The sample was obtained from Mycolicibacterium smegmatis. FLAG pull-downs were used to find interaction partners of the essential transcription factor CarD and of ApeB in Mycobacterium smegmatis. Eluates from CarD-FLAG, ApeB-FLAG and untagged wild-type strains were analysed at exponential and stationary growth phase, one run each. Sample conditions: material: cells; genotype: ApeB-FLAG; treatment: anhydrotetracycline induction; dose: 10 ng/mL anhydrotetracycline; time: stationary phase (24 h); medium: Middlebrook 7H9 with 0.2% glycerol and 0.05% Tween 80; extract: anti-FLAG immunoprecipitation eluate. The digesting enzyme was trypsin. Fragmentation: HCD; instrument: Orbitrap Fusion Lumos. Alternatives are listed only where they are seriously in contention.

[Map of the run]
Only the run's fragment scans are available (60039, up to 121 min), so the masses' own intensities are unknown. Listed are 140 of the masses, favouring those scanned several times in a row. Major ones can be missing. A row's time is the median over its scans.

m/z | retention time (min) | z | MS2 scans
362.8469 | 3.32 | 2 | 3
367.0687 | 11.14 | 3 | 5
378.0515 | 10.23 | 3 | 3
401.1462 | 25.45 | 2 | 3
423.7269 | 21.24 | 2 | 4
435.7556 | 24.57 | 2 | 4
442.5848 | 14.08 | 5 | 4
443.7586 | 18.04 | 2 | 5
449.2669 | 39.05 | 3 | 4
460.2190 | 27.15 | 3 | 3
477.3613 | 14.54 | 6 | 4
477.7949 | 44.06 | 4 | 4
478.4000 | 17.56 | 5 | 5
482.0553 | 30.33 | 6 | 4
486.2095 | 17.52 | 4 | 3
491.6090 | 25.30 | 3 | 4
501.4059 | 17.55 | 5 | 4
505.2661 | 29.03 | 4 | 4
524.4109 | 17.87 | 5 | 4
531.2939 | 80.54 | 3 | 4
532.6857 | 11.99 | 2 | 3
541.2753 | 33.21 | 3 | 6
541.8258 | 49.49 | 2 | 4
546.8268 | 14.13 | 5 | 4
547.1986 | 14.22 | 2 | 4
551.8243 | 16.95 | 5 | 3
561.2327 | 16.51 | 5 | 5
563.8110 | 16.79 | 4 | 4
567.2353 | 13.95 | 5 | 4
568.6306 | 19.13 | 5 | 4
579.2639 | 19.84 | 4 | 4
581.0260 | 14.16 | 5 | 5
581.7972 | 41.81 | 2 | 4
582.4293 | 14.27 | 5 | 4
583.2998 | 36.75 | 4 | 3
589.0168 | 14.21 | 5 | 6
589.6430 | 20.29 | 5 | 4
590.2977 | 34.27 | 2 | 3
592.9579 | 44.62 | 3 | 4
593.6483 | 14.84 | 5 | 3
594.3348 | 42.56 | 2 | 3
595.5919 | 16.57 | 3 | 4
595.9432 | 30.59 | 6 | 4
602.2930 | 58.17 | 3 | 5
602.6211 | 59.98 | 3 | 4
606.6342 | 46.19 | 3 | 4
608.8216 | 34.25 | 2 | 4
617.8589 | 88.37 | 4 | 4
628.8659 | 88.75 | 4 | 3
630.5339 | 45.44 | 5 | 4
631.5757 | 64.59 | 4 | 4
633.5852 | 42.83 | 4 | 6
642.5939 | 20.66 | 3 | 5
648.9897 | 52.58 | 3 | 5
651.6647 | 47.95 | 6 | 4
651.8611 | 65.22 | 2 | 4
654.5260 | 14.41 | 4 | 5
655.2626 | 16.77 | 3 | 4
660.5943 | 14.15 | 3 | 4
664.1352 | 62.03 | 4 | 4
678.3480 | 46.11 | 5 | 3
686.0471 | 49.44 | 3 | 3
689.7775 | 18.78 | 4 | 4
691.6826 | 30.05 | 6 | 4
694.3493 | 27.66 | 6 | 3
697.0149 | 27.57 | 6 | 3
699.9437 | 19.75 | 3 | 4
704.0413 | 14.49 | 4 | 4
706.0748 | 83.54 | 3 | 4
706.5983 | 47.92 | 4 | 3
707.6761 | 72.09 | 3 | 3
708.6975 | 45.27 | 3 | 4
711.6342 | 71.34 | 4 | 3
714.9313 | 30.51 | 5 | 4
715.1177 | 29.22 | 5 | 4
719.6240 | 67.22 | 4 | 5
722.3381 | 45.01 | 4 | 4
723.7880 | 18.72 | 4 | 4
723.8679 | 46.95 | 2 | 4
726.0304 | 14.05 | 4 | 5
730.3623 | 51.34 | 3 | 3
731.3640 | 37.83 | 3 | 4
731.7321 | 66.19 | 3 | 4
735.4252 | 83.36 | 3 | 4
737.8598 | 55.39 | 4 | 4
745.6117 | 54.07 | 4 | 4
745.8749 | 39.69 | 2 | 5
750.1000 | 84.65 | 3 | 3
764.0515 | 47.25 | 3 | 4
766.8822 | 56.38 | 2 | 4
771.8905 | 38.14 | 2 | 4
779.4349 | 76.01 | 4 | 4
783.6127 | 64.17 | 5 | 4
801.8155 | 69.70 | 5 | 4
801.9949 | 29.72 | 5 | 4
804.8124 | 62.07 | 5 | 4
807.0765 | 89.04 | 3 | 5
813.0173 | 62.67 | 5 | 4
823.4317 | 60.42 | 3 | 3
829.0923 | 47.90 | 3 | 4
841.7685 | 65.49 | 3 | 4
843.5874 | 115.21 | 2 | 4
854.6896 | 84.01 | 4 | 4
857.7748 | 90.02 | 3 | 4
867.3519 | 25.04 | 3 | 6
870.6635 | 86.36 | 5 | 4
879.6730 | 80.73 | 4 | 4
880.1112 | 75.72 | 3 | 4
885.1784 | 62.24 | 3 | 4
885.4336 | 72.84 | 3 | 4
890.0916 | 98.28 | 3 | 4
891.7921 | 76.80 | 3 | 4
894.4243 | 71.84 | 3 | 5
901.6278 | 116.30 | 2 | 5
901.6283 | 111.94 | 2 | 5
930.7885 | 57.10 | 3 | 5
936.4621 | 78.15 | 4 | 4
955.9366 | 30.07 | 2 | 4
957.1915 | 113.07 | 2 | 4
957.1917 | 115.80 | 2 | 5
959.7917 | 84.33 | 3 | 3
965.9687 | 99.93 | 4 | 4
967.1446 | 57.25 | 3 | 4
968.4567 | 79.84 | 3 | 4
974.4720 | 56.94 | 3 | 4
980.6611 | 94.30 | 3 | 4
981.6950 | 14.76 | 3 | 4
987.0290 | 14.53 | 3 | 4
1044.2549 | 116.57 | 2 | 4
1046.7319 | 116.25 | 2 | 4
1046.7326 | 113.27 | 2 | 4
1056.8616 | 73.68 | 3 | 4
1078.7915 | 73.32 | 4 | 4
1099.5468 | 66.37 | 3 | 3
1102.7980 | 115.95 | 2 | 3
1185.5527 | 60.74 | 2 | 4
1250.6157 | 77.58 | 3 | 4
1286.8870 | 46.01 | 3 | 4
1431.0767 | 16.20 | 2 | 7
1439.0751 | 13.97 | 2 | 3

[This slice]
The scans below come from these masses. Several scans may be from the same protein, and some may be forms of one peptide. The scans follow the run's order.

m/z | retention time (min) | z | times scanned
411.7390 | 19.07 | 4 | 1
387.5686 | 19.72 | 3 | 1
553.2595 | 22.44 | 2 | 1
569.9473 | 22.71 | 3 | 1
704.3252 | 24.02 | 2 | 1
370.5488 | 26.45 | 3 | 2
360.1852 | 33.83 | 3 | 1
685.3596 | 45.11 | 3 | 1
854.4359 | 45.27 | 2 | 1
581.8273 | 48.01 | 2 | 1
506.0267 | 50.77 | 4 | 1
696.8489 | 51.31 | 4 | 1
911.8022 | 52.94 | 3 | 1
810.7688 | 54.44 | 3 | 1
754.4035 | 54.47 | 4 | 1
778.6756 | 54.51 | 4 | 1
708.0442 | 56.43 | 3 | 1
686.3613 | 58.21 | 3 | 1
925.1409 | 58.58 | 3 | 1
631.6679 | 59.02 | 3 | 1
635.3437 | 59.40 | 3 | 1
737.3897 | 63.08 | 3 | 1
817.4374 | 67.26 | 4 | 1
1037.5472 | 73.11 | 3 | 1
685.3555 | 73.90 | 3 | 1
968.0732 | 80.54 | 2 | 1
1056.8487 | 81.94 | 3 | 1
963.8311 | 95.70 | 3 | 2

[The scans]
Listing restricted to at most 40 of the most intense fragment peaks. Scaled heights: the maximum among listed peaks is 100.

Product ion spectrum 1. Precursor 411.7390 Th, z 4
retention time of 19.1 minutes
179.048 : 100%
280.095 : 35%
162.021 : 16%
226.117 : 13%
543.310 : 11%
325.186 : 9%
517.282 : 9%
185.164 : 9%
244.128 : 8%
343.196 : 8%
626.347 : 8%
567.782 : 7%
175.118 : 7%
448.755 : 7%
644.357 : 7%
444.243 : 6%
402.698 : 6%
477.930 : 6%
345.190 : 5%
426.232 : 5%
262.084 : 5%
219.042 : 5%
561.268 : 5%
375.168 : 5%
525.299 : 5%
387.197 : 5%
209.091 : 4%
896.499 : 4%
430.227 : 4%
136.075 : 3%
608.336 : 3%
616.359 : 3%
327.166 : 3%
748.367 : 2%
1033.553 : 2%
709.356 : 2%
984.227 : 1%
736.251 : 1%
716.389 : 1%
Best hit: LVGDILHGTGKAHAVR (90%)
Peaks accounted for:
y1 175.118
a2 185.164
y10^3 345.190
y9^2 448.755
y14^3 477.930
y10^2 517.282
y14^2 716.389
y9 896.499
y10 1033.553

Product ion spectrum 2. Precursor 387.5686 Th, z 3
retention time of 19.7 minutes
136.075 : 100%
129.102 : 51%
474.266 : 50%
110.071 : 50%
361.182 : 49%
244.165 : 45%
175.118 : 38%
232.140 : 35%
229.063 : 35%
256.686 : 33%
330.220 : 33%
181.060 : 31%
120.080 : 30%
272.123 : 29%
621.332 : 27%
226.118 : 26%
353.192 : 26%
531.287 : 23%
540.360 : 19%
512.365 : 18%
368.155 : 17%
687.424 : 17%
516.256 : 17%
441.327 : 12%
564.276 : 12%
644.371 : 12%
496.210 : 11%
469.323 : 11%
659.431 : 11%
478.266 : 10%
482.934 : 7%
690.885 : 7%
Best hit: RKALAFIEGR (98%)
Peaks accounted for:
immonium F 120.080
y1 175.118
y2 232.140
y3 361.182
a4 441.327
b4 469.323
y4 474.266
a5 512.365
b5 540.360
y5 621.332
a6 659.431
b6 687.424

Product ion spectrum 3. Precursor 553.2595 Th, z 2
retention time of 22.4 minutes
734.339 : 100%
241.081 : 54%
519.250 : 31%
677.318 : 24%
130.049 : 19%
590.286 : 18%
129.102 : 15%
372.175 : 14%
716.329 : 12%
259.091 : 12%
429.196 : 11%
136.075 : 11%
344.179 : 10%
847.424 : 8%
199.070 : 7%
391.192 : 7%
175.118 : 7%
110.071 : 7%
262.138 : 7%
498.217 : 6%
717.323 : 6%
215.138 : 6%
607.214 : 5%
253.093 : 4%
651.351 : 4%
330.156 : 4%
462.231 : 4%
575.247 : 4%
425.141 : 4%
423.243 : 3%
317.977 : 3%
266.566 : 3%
Best hit: [Acetyl]-SEIGSAGASER (99%)
Peaks accounted for:
b1 130.049
y1 175.118
b2-H2O 241.081
b2 259.091
y7-H2O^2 330.156
a3 344.179
b3 372.175
y3 391.192
b4 429.196
y4 462.231
b5-H2O 498.217
y5 519.250
y6 590.286
y7 677.318
y8-H2O 716.329
y8 734.339
y9 847.424

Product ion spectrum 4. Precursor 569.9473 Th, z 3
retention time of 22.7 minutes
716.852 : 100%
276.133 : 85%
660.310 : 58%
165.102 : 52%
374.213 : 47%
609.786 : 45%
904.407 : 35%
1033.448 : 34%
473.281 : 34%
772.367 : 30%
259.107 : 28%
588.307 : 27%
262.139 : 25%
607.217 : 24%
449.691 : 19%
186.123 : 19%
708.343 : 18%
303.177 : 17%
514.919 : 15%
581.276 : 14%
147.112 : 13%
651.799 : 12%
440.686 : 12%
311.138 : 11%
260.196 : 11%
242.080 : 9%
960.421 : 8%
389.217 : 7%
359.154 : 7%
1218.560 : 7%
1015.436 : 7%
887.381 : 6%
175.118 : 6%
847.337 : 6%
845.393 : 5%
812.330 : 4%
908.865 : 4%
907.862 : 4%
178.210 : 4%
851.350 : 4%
Best hit: FQLTGKENSDDVAAGR (99%)
Peaks accounted for:
y1 175.118
int(GK) 186.123
b2-NH3 259.107
b2 276.133
y3 303.177
y4 374.213
b3 389.217
y5 473.281
y11^2 581.276
y6 588.307
y12^2 609.786
y13-NH3^2 651.799
y13^2 660.310
y14-NH3^2 708.343
y14^2 716.852
y9-NH3 887.381
y9 904.407
y10-H2O 1015.436
y10 1033.448
y12 1218.560

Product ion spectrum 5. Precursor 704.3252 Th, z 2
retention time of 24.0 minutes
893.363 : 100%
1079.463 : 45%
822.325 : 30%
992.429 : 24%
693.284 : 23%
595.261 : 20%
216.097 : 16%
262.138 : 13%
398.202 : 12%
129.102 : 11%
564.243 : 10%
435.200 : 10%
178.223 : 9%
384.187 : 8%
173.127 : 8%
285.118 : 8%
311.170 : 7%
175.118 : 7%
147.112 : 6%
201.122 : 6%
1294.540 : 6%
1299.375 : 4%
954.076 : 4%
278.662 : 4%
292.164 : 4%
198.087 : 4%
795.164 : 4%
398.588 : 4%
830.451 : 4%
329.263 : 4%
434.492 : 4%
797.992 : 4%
Best hit: ISQSVAEEEMER (99%)
Peaks accounted for:
a2 173.127
y1 175.118
int(SQ-H2O) 198.087
b2 201.122
int(SQ) 216.097
b3-H2O 311.170
b4-H2O 398.202
y3 435.200
y4 564.243
y10-H2O^2 595.261
y5 693.284
y6 822.325
y7 893.363
y8 992.429
y9 1079.463
y11 1294.540

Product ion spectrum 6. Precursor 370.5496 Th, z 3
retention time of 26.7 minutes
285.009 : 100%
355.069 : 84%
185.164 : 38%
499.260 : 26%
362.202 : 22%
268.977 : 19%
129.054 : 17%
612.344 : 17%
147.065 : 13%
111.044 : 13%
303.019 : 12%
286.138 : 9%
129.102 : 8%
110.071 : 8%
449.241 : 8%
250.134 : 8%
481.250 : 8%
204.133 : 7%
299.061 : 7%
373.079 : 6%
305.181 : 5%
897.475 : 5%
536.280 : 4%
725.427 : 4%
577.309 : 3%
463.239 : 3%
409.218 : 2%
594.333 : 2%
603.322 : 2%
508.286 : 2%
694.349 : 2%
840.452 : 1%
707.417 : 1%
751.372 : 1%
Against scan 1, this peptide measures about 534.30 Da lighter. Moved by the same mass, divided by the ion's charge: that scan's y9 to 362.202 (y4 here), y10 to 499.260 (y5 here), y10^2 to 250.134 (y5^2 here), y14^2 to 449.241 (y9^2 here).
Best hit: LVGDILHGTGK (99%)
Peaks accounted for:
immonium H 110.071
y1-H2O 129.102
a2 185.164
y2 204.133
y5^2 250.134
int(GDI) 286.138
y3 305.181
y4 362.202
int(LHGT) 409.218
y9^2 449.241
y5-H2O 481.250
y5 499.260
y6-H2O 594.333
y6 612.344
y7-H2O 707.417
y7 725.427
y8 840.452
y9 897.475

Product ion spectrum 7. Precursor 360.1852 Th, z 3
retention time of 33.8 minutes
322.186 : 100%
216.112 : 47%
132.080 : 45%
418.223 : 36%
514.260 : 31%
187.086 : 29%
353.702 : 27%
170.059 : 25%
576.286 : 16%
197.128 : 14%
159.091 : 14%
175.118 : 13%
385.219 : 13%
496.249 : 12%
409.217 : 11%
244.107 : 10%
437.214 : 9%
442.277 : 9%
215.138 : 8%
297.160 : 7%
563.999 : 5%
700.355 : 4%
Best hit: GWEIRDFR (99%)
Peaks accounted for:
immonium W 159.091
y1 175.118
a2 216.112
b2 244.107
y4^2 297.160
y2 322.186
y5^2 353.702
int(IRD) 385.219
y6-H2O^2 409.217
y6^2 418.223
y3 437.214
int(EIRD) 514.260
y4-NH3 576.286

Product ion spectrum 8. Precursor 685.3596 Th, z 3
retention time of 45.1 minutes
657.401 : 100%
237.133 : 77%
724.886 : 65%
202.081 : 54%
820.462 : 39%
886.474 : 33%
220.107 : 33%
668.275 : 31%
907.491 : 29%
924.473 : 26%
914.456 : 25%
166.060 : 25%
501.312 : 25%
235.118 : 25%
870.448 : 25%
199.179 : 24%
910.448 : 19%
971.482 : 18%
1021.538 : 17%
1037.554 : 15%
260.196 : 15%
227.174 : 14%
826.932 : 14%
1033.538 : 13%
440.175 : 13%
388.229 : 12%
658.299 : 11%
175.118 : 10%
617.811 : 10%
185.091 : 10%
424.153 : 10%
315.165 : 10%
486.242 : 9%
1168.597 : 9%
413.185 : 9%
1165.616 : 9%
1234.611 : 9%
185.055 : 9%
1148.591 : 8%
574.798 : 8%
Best hit: LLYRNPEFNSYGVLNVR (90%)
Peaks accounted for:
y1 175.118
a2 199.179
int(NS) 202.081
b2 227.174
y3 388.229
y4 501.312
b10^2 617.811
y6 657.401
y7 820.462
b7 886.474
y8 907.491
y15^2 914.456
y9 1021.538
b8 1033.538
y10 1168.597
b10 1234.611

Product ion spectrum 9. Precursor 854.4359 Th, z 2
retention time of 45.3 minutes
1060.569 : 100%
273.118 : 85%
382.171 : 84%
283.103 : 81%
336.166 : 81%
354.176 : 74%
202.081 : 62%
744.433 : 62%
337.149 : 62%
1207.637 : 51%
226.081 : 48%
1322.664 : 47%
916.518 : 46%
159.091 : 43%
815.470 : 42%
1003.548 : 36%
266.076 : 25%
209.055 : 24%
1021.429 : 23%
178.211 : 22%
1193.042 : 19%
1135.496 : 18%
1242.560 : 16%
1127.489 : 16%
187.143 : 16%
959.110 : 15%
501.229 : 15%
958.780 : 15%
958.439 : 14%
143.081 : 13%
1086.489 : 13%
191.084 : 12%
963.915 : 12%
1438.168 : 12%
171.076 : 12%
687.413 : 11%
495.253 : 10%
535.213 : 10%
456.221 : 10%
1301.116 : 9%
Best hit: SNALDFGSTAGSAALVAR (99%)
Peaks accounted for:
int(AA) 143.081
b2 202.081
b3 273.118
b5 501.229
y7 687.413
y8 744.433
y9 815.470
y10 916.518
y11 1003.548
y12 1060.569
y13 1207.637
y14 1322.664

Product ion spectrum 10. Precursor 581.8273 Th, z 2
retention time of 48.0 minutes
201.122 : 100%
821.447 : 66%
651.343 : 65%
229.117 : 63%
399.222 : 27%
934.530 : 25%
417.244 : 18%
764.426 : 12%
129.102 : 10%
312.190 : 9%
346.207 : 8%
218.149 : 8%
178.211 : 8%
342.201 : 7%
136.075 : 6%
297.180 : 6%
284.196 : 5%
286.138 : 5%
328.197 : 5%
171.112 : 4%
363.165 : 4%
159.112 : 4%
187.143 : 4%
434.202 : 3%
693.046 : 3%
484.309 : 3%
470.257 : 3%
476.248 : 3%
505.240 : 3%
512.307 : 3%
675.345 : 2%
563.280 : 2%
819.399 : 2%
Best hit: DILGIAYAQAK (99%)
Peaks accounted for:
y1-H2O 129.102
immonium Y 136.075
int(LG) 171.112
a2 201.122
y2 218.149
b2 229.117
int(ILG) 284.196
y3-H2O 328.197
b3 342.201
y3 346.207
int(YAQ) 363.165
b4 399.222
y4 417.244
int(AYAQ) 434.202
a5 484.309
b5 512.307
y5-NH3 563.280
y6 651.343
y7 764.426
y8 821.447
y9 934.530

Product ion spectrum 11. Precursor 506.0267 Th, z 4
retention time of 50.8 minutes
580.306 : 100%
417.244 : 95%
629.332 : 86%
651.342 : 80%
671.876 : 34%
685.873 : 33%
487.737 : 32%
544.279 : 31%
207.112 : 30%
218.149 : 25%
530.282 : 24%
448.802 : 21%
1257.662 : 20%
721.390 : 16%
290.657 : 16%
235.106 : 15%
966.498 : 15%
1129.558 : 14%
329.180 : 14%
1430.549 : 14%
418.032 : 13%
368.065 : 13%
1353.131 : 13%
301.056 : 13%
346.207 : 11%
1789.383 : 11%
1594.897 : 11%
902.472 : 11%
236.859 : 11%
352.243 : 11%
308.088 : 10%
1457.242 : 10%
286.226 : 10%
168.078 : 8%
Compared with scan 10, this peptide measures about 858.44 Da heavier. Recurring here: scan 10's y2, y3, y4 and y6. Moved by the same mass: scan 10's b4 to 1257.662 (b10 here).
Best hit: KYFTYRDILGIAYAQAK (99%)
Peaks accounted for:
int(AY-CO) 207.112
y2 218.149
int(AY) 235.106
y5^2 290.657
y3-NH3 329.180
y3 346.207
y4 417.244
b7^2 487.737
b8^2 544.279
y5 580.306
b10^2 629.332
y6 651.342
b11^2 685.873
b12^2 721.390
b15^2 902.472
b10 1257.662

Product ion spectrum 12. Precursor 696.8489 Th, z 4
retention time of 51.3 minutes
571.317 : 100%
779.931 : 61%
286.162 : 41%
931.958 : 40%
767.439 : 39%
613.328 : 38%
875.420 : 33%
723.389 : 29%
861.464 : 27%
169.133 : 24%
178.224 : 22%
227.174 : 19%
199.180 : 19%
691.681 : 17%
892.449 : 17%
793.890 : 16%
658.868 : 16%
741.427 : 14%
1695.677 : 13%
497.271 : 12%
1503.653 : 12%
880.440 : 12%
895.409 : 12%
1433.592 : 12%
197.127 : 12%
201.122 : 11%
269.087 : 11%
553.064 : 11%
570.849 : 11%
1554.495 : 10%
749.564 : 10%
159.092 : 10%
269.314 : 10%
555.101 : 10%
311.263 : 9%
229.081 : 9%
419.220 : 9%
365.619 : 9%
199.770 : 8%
Best hit: ISQSVAEEEMERTALDIDPVPGAAQK (60%)
Peaks accounted for:
b2 201.122
y6^2 286.162
b5-H2O 497.271
y6 571.317
y8 767.439
b16^2 895.409

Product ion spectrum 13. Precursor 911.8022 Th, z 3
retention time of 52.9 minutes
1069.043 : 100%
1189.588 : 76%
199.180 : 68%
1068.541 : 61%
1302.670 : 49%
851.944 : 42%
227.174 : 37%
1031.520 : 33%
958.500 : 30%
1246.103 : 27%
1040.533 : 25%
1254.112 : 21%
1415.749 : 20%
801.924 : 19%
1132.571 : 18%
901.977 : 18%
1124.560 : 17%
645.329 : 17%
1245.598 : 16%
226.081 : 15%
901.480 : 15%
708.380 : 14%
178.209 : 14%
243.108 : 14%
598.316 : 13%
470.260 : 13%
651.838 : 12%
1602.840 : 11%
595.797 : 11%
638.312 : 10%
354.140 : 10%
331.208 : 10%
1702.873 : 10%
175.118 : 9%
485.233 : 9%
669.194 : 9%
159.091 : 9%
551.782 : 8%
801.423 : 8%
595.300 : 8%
Best hit: LLENQGYNVTWILSAGSNKANEGVR (99%)
Peaks accounted for:
immonium W 159.091
y1 175.118
a2 199.180
b2 227.174
int(NQ) 243.108
y3 331.208
b4 470.260
int(LENQ) 485.233
y11^2 551.782
y12^2 595.300
y12^2 isotope 595.797
b5 598.316
b6-NH3 638.312
y6 645.329
y13^2 651.838
y14^2 708.380
y15^2 801.423
y16^2 851.944
y17^2 901.480
y17^2 isotope 901.977
y18^2 958.500
b9 1031.520
y20^2 1068.541
y20^2 isotope 1069.043
y12 1189.588
y23-NH3^2 1245.598
y23-NH3^2 isotope 1246.103
y23^2 1254.112
y13 1302.670
y14 1415.749
b15 1702.873

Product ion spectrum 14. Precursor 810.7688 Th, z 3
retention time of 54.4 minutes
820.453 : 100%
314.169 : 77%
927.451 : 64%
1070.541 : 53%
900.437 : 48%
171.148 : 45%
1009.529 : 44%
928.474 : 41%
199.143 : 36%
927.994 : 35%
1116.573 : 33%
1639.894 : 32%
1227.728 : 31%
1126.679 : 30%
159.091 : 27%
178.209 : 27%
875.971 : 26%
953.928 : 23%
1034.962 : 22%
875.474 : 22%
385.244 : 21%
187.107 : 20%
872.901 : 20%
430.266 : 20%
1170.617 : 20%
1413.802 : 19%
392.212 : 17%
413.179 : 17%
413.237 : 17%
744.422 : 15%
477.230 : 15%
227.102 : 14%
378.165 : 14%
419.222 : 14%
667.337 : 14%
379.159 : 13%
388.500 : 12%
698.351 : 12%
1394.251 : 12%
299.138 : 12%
Best hit: VVDVYSQPEWTALVVAKDSPVK (90%)
Peaks accounted for:
immonium W 159.091
a2 171.148
b2 199.143
int(PE) 227.102
b3 314.169
int(DVY) 378.165
int(YSQ) 379.159
a4 385.244
int(PEW) 413.179
b4 413.237
y4 430.266
int(VDVY) 477.230
int(PEWTAL) 698.351
y7 744.422
y15^2 820.453
y16-H2O^2 875.474
y16-NH3^2 875.971
y17^2 927.994
y18^2 1009.529
y20^2 1116.573
y11 1126.679
y12 1227.728
y13 1413.802
y15 1639.894

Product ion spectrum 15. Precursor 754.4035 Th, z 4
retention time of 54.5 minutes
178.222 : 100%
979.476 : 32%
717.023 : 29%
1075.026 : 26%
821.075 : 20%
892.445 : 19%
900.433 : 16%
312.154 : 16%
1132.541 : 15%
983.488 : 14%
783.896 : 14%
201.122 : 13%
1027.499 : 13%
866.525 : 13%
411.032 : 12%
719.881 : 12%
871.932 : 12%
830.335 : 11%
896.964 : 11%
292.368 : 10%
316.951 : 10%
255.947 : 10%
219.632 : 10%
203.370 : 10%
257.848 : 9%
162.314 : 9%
Best hit: IKTVIPVDPSGDGGLMDIVKSPTYIQDR (60%)
Peaks accounted for:
int(PVD) 312.154
y20^3 717.023
b8 866.525
y7 892.445
y16^2 896.964
y8 979.476
y20^2 1075.026
y21^2 1132.541

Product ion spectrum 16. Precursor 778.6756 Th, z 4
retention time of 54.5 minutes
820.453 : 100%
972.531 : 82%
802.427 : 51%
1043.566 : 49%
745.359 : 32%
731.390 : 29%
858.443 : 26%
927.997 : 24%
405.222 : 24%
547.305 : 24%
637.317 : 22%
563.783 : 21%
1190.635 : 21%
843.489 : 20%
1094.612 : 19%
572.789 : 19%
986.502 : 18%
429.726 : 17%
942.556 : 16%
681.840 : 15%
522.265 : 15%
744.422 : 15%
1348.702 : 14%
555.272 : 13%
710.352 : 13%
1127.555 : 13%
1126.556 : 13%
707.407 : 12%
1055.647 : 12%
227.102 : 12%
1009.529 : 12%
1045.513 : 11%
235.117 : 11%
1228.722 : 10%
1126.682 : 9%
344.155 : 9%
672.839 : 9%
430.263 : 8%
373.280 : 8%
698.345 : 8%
Relative to scan 14, the neutral mass is about 681.39 Da heavier. The peaks in common include scan 14's y4, y7, y11, y15^2, y17^2 and y18^2. Shifted by that mass: scan 14's b4 to 1094.612 (b11 here).
Best hit: ANGTPLKVVDVYSQPEWTALVVAKDSPVK (90%)
Peaks accounted for:
b4 344.155
y4 430.263
y15^3 547.305
int(PEWTAL) 698.345
y13^2 707.407
y7 744.422
y15^2 820.453
y8 843.489
y17^2 927.997
y9 942.556
y18^2 1009.529
y10 1055.647
b11 1094.612
y11 1126.682

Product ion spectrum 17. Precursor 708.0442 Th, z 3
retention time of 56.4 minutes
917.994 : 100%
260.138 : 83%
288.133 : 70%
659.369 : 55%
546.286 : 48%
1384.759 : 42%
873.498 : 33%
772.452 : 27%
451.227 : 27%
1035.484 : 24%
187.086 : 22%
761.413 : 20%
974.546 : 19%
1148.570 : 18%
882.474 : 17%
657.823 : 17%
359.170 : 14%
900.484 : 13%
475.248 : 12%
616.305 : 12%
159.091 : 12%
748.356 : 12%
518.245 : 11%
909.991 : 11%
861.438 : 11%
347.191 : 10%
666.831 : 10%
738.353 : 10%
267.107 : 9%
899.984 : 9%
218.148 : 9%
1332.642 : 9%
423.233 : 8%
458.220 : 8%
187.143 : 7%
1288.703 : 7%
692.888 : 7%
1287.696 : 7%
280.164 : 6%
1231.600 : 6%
Best hit: TWALEHPAELTTLLAQEAK (99%)
Peaks accounted for:
immonium W 159.091
y2 218.148
a2 260.138
int(EH) 267.107
b2 288.133
y3 347.191
b3 359.170
int(ALEH) 451.227
y4-NH3 458.220
y4 475.248
b9^2 518.245
y5 546.286
b11-H2O^2 616.305
y6 659.369
b12-H2O^2 666.831
y13^2 692.888
b6 738.353
y14^2 761.413
y7 772.452
y8 873.498
y16^2 882.474
y17^2 917.994
y9 974.546
b9 1035.484
b10 1148.570
b11-H2O 1231.600
b12-H2O 1332.642
y13 1384.759

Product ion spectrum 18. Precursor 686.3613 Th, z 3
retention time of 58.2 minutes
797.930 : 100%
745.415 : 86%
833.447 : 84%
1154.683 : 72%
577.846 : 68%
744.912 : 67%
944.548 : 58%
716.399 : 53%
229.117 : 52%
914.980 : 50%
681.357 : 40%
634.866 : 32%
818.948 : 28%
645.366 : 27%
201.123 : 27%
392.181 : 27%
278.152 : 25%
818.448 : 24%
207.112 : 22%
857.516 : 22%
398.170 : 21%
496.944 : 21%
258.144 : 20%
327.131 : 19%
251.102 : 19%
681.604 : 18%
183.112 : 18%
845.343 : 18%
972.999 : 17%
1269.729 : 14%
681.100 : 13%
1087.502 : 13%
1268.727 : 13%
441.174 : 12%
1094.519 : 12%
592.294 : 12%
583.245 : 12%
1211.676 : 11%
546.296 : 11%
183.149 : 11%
Best hit: LDYAYYNPLSLVVRDQK (99%)
Peaks accounted for:
a2 201.123
b2 229.117
y2-NH3 258.144
int(YY) 327.131
b3 392.181
int(YAY) 398.170
int(YYN) 441.174
y4 546.296
y10^2 577.846
y11^2 634.866
y5 645.366
y12^2 716.399
y13^2 797.930
y14^2 833.447
y7 857.516
y15^2 914.980
y8 944.548
y10 1154.683
y11 1268.727
y11 isotope 1269.729

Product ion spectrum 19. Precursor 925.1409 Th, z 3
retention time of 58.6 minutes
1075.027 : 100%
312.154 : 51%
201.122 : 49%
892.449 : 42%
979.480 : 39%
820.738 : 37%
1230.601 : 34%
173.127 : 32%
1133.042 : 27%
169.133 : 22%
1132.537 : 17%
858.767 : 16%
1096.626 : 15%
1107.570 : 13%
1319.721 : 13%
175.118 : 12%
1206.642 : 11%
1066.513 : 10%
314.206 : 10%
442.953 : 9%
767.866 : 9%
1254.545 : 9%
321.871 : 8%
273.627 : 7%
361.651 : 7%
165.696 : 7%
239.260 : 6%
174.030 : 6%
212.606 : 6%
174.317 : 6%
Best hit: TVIPVDPSGDGGLMDIVKSPTYIQDR (90%)
Peaks accounted for:
a2 173.127
y1 175.118
b2 201.122
int(PVD) 312.154
b3 314.206
y23^3 820.738
y7 892.449
y8 979.480
y20-NH3^2 1066.513
y20^2 1075.027
y9 1107.570
y21^2 1132.537
y21^2 isotope 1133.042
y10 1206.642
y23^2 1230.601
y11 1319.721

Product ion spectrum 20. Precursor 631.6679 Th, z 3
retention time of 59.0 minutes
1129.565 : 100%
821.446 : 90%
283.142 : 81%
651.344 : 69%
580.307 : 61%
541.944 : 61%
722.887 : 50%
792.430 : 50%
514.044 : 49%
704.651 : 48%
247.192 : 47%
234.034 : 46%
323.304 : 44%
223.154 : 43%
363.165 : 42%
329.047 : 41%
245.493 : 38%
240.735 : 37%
Compared with scan 11, this peptide measures about 128.10 Da lighter. The peaks in common include that scan's y5 and y6. Shifted by that mass: that scan's b10 to 1129.565 (b9 here).
Best hit: YFTYRDILGIAYAQAK (90%)
Peaks accounted for:
a2 283.142
int(YAQ) 363.165
y5 580.307
y6 651.344
y8 821.446
b9 1129.565

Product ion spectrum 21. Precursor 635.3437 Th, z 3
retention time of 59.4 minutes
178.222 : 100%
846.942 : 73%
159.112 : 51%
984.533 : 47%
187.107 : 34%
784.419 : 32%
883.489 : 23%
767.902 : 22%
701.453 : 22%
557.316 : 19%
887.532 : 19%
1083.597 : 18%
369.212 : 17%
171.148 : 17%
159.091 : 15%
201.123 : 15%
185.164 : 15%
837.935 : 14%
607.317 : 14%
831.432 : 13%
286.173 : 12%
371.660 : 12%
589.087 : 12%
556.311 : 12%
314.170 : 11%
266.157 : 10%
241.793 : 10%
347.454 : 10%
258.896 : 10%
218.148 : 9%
Relative to scan 14, the neutral mass is about 526.28 Da lighter. The peaks in common include scan 14's b3. Shifted by that mass, divided by the ion's charge: scan 14's y7 to 218.148 (y2 here), y12 to 701.453 (y7 here), y13 to 887.532 (y8 here), y15^2 to 557.316 (y10^2 here).
Best hit: VVDVYSQPEWTALVVAK (90%)
Peaks accounted for:
immonium W 159.091
y3^2 159.112
a2 171.148
y2-NH3 201.123
y2 218.148
a3 286.173
b3 314.170
y10^2 557.316
y7 701.453
y8 887.532
Probably mixed in: SVVTVIDVFYK (2+, m/z 635.36): b2 187.107, y4 556.311, y6 784.419, y7 883.489, y8 984.533, y9 1083.597

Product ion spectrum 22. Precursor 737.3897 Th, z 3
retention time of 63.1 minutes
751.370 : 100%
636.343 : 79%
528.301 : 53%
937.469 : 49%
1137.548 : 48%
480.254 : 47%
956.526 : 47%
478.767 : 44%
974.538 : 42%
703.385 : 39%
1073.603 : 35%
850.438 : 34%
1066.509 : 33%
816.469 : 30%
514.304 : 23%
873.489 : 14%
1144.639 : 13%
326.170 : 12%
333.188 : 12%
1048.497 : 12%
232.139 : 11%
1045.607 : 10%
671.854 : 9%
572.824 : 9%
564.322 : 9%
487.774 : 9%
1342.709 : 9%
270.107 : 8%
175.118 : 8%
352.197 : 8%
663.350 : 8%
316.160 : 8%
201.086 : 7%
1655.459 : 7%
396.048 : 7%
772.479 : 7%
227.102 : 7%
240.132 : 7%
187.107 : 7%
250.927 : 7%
Best hit: RLGFTGALGTVAESVDGVFTGR (99%)
Peaks accounted for:
y1 175.118
int(SV) 187.107
int(AE) 201.086
y2 232.139
y3-NH3 316.160
y3 333.188
b7^2 352.197
b10-H2O^2 478.767
y4 480.254
b10^2 487.774
b11-H2O^2 528.301
b12^2 572.824
y6 636.343
b14-H2O^2 671.854
b7 703.385
y7 751.370
b8 816.469
y8 850.438
b9 873.489
y9 937.469
b10-H2O 956.526
b10 974.538
a11 1045.607
y10-H2O 1048.497
y10 1066.509
b11 1073.603
y11 1137.548
b12 1144.639
b14-H2O 1342.709

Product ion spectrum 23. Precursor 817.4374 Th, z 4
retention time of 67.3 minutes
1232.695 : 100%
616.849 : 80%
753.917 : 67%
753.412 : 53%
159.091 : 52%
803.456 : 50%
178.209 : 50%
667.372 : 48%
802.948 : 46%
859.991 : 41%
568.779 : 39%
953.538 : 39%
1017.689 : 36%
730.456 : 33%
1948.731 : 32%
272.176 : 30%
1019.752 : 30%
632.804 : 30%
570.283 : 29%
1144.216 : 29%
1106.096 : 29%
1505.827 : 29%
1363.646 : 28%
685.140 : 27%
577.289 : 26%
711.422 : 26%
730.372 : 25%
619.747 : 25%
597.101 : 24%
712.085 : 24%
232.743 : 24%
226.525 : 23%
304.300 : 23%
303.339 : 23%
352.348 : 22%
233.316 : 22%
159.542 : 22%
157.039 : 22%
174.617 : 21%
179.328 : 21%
Best hit: ALAQMHLDAGQQVWLVTATPYELAATIAKR (60%)
Peaks accounted for:
immonium W 159.091
b11^2 568.779
y11^2 616.849
b12^2 632.804
y12^2 667.372
y7 730.456
y14^2 753.412
y14^2 isotope 753.917
y15^2 802.948
y15^2 isotope 803.456
y11 1232.695
b13 1363.646
y14 1505.827

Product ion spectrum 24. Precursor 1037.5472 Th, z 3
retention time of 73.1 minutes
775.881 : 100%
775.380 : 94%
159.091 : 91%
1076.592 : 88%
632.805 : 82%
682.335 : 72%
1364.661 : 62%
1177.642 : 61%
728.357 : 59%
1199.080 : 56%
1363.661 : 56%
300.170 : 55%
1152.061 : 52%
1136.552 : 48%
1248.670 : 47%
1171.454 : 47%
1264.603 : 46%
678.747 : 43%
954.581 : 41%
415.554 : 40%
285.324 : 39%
Best hit: ALAQMHLDAGQQVWLVTATPYELAATIAK (90%)
Peaks accounted for:
immonium W 159.091
int(WL) 300.170
b12^2 632.805
b13^2 682.335
b14^2 775.380
b14^2 isotope 775.881
y10 1076.592
b11 1136.552
y11 1177.642
y12 1248.670
b12 1264.603
b13 1363.661
b13 isotope 1364.661

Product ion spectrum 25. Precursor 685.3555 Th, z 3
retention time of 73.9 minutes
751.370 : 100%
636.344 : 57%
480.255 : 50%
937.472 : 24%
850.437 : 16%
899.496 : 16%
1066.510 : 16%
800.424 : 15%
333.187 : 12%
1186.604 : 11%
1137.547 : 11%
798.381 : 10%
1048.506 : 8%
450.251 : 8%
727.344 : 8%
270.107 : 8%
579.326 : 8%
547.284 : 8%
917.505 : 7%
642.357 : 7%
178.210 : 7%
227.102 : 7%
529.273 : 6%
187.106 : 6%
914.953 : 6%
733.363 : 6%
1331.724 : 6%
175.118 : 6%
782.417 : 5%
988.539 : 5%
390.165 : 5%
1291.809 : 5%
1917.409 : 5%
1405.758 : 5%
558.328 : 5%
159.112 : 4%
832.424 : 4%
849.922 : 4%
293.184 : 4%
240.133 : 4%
Compared with scan 22, this peptide measures about 156.10 Da lighter. Recurring here: scan 22's y3, y4, y6, y7, y8, y9, y10 and y11. Shifted by that mass: that scan's b7 to 547.284 (b6 here), b11 to 917.505 (b10 here), b12 to 988.539 (b11 here).
Best hit: LGFTGALGTVAESVDGVFTGR (99%)
Peaks accounted for:
int(SV-CO) 159.112
y1 175.118
int(SV) 187.106
y3 333.187
y4 480.255
b6-H2O 529.273
b6 547.284
y5 579.326
y6 636.344
b7-H2O 642.357
y7-H2O 733.363
y7 751.370
b9-H2O 800.424
y8-H2O 832.424
y8 850.437
b10-H2O 899.496
b10 917.505
y9 937.472
b11 988.539
y10-H2O 1048.506
y10 1066.510
y11 1137.547
b13-H2O 1186.604

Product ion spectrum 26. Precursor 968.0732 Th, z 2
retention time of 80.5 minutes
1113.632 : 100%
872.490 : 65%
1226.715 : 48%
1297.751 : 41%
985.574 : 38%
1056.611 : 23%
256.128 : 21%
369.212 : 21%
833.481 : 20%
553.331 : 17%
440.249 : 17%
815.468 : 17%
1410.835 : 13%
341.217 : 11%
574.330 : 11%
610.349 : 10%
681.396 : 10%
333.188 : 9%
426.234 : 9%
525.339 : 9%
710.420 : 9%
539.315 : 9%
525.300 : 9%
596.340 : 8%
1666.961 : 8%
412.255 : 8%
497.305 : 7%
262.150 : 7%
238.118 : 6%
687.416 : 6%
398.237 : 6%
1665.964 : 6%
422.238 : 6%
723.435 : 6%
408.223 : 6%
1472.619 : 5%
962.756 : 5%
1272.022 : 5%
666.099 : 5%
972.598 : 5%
Best hit: IGVPSALALGALGGALAAVASR (99%)
Peaks accounted for:
int(PSA-H2O) 238.118
int(PSA) 256.128
y2 262.150
y3 333.188
int(PSAL) 369.212
int(PSALA) 440.249
a6 497.305
b6 525.300
int(PSALAL) 553.331
y6 574.330
y7 687.416
y9 815.468
y19^2 833.481
y10 872.490
y11 985.574
y12 1056.611
y13 1113.632
y14 1226.715
y15 1297.751
y16 1410.835
y19 1665.964
y19 isotope 1666.961

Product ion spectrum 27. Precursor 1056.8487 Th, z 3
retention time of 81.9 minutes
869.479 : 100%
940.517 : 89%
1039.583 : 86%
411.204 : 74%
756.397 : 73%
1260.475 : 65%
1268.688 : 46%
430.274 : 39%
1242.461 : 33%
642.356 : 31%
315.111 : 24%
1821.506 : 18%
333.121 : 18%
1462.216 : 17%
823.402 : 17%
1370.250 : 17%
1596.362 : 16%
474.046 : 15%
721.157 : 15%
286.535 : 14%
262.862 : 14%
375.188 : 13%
Best hit: C[Carbamidomethyl]TAYSDSFNDVPMLSLVGTAVAINPDAALR (90%)
Peaks accounted for:
b3-H2O 315.111
b3 333.121
y4 430.274
y6 642.356
y7 756.397
y8 869.479
y9 940.517
y10 1039.583
b11-H2O 1242.461
b11 1260.475
y13 1268.688

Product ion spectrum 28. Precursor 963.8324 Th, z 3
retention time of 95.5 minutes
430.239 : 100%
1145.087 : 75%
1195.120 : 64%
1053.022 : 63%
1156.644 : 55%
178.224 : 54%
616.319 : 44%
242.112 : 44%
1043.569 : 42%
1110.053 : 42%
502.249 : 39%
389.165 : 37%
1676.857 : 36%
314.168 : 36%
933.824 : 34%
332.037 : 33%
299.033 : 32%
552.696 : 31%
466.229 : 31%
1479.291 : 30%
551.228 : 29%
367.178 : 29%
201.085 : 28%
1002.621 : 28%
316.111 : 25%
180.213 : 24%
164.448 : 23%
Best hit: STAELVALGEEIYDEIIADKIWPGTR (90%)
Peaks accounted for:
int(AE) 201.085
b3-H2O 242.112
int(AEL) 314.168
int(GEE) 316.111
b4 389.165
y4 430.239
b5 502.249
y5 616.319
y18^2 1053.022
y20^2 1145.087
y10 1156.644
y14 1676.857

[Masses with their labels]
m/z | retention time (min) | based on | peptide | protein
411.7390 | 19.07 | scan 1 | LVGDILHGTGKAHAVR | HAD-superfamily subfamily IB hydrolase, TIGR01490 (I7F768)
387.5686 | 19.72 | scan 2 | RKALAFIEGR | HAD-superfamily subfamily IB hydrolase, TIGR01490 (I7F768)
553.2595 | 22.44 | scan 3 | [Acetyl]-SEIGSAGASER | HAD-superfamily subfamily IB hydrolase, TIGR01490 (I7F768)
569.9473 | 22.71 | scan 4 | FQLTGKENSDDVAAGR | HAD-superfamily subfamily IB hydrolase, TIGR01490 (I7F768)
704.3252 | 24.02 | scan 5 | ISQSVAEEEMER | Putative aliphatic sulfonates-binding protein (I7G200)
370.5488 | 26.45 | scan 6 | LVGDILHGTGK | HAD-superfamily subfamily IB hydrolase, TIGR01490 (I7F768)
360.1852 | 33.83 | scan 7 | GWEIRDFR | HAD-superfamily subfamily IB hydrolase, TIGR01490 (I7F768)
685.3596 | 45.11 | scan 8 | LLYRNPEFNSYGVLNVR | Putative aliphatic sulfonates-binding protein (I7G200)
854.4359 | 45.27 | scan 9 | SNALDFGSTAGSAALVAR | Putative aliphatic sulfonates-binding protein (I7G200)
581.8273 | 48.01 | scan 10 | DILGIAYAQAK | HAD-superfamily subfamily IB hydrolase, TIGR01490 (I7F768)
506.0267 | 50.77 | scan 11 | KYFTYRDILGIAYAQAK | HAD-superfamily subfamily IB hydrolase, TIGR01490 (I7F768)
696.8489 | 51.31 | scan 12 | ISQSVAEEEMERTALDIDPVPGAAQK (uncertain) | Putative aliphatic sulfonates-binding protein (I7G200), if the peptide is right
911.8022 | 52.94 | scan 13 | LLENQGYNVTWILSAGSNKANEGVR | Putative aliphatic sulfonates-binding protein (I7G200)
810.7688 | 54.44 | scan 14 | VVDVYSQPEWTALVVAKDSPVK | Putative aliphatic sulfonates-binding protein (I7G200)
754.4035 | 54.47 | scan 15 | IKTVIPVDPSGDGGLMDIVKSPTYIQDR (uncertain) | lppZ, if the peptide is right
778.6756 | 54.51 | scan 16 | ANGTPLKVVDVYSQPEWTALVVAKDSPVK | Putative aliphatic sulfonates-binding protein (I7G200)
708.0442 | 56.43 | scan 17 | TWALEHPAELTTLLAQEAK | Putative aliphatic sulfonates-binding protein (I7G200)
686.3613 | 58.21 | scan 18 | LDYAYYNPLSLVVRDQK | Putative aliphatic sulfonates-binding protein (I7G200)
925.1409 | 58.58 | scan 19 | TVIPVDPSGDGGLMDIVKSPTYIQDR | lppZ
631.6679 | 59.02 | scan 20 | YFTYRDILGIAYAQAK | HAD-superfamily subfamily IB hydrolase, TIGR01490 (I7F768)
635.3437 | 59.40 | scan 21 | VVDVYSQPEWTALVVAK | Putative aliphatic sulfonates-binding protein (I7G200)
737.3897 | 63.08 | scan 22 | RLGFTGALGTVAESVDGVFTGR | HAD-superfamily subfamily IB hydrolase, TIGR01490 (I7F768)
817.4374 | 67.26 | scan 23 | ALAQMHLDAGQQVWLVTATPYELAATIAKR (uncertain) | HAD-superfamily subfamily IB hydrolase, TIGR01490 (I7F768), if the peptide is right
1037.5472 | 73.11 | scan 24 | ALAQMHLDAGQQVWLVTATPYELAATIAK | HAD-superfamily subfamily IB hydrolase, TIGR01490 (I7F768)
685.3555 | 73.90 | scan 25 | LGFTGALGTVAESVDGVFTGR | HAD-superfamily subfamily IB hydrolase, TIGR01490 (I7F768)
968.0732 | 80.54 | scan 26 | IGVPSALALGALGGALAAVASR | HAD-superfamily subfamily IB hydrolase, TIGR01490 (I7F768)
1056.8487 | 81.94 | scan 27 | C[Carbamidomethyl]TAYSDSFNDVPMLSLVGTAVAINPDAALR | HAD-superfamily subfamily IB hydrolase, TIGR01490 (I7F768)
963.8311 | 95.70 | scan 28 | STAELVALGEEIYDEIIADKIWPGTR | HAD-superfamily subfamily IB hydrolase, TIGR01490 (I7F768)

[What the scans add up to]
- Scans 1, 2, 3, 4, 6, 7, 10, 11, 20, 22, 24, 25, 26, 27 and 28: 15 peptides of HAD-superfamily subfamily IB hydrolase, TIGR01490 (MSMEI_0925, I7F768). These scans cover residues 2-12, 84-219, 232-261, 268-275 and 283-304 of its 309 residues. Scan 23 may belong here too.
- Scans 5, 8, 9, 13, 14, 16, 17, 18 and 21: 9 peptides of Putative aliphatic sulfonates-binding protein (MSMEI_0535, I7G200). These scans cover residues 36-124, 200-216 and 239-269 of its 322 residues. Scan 12 may belong here too.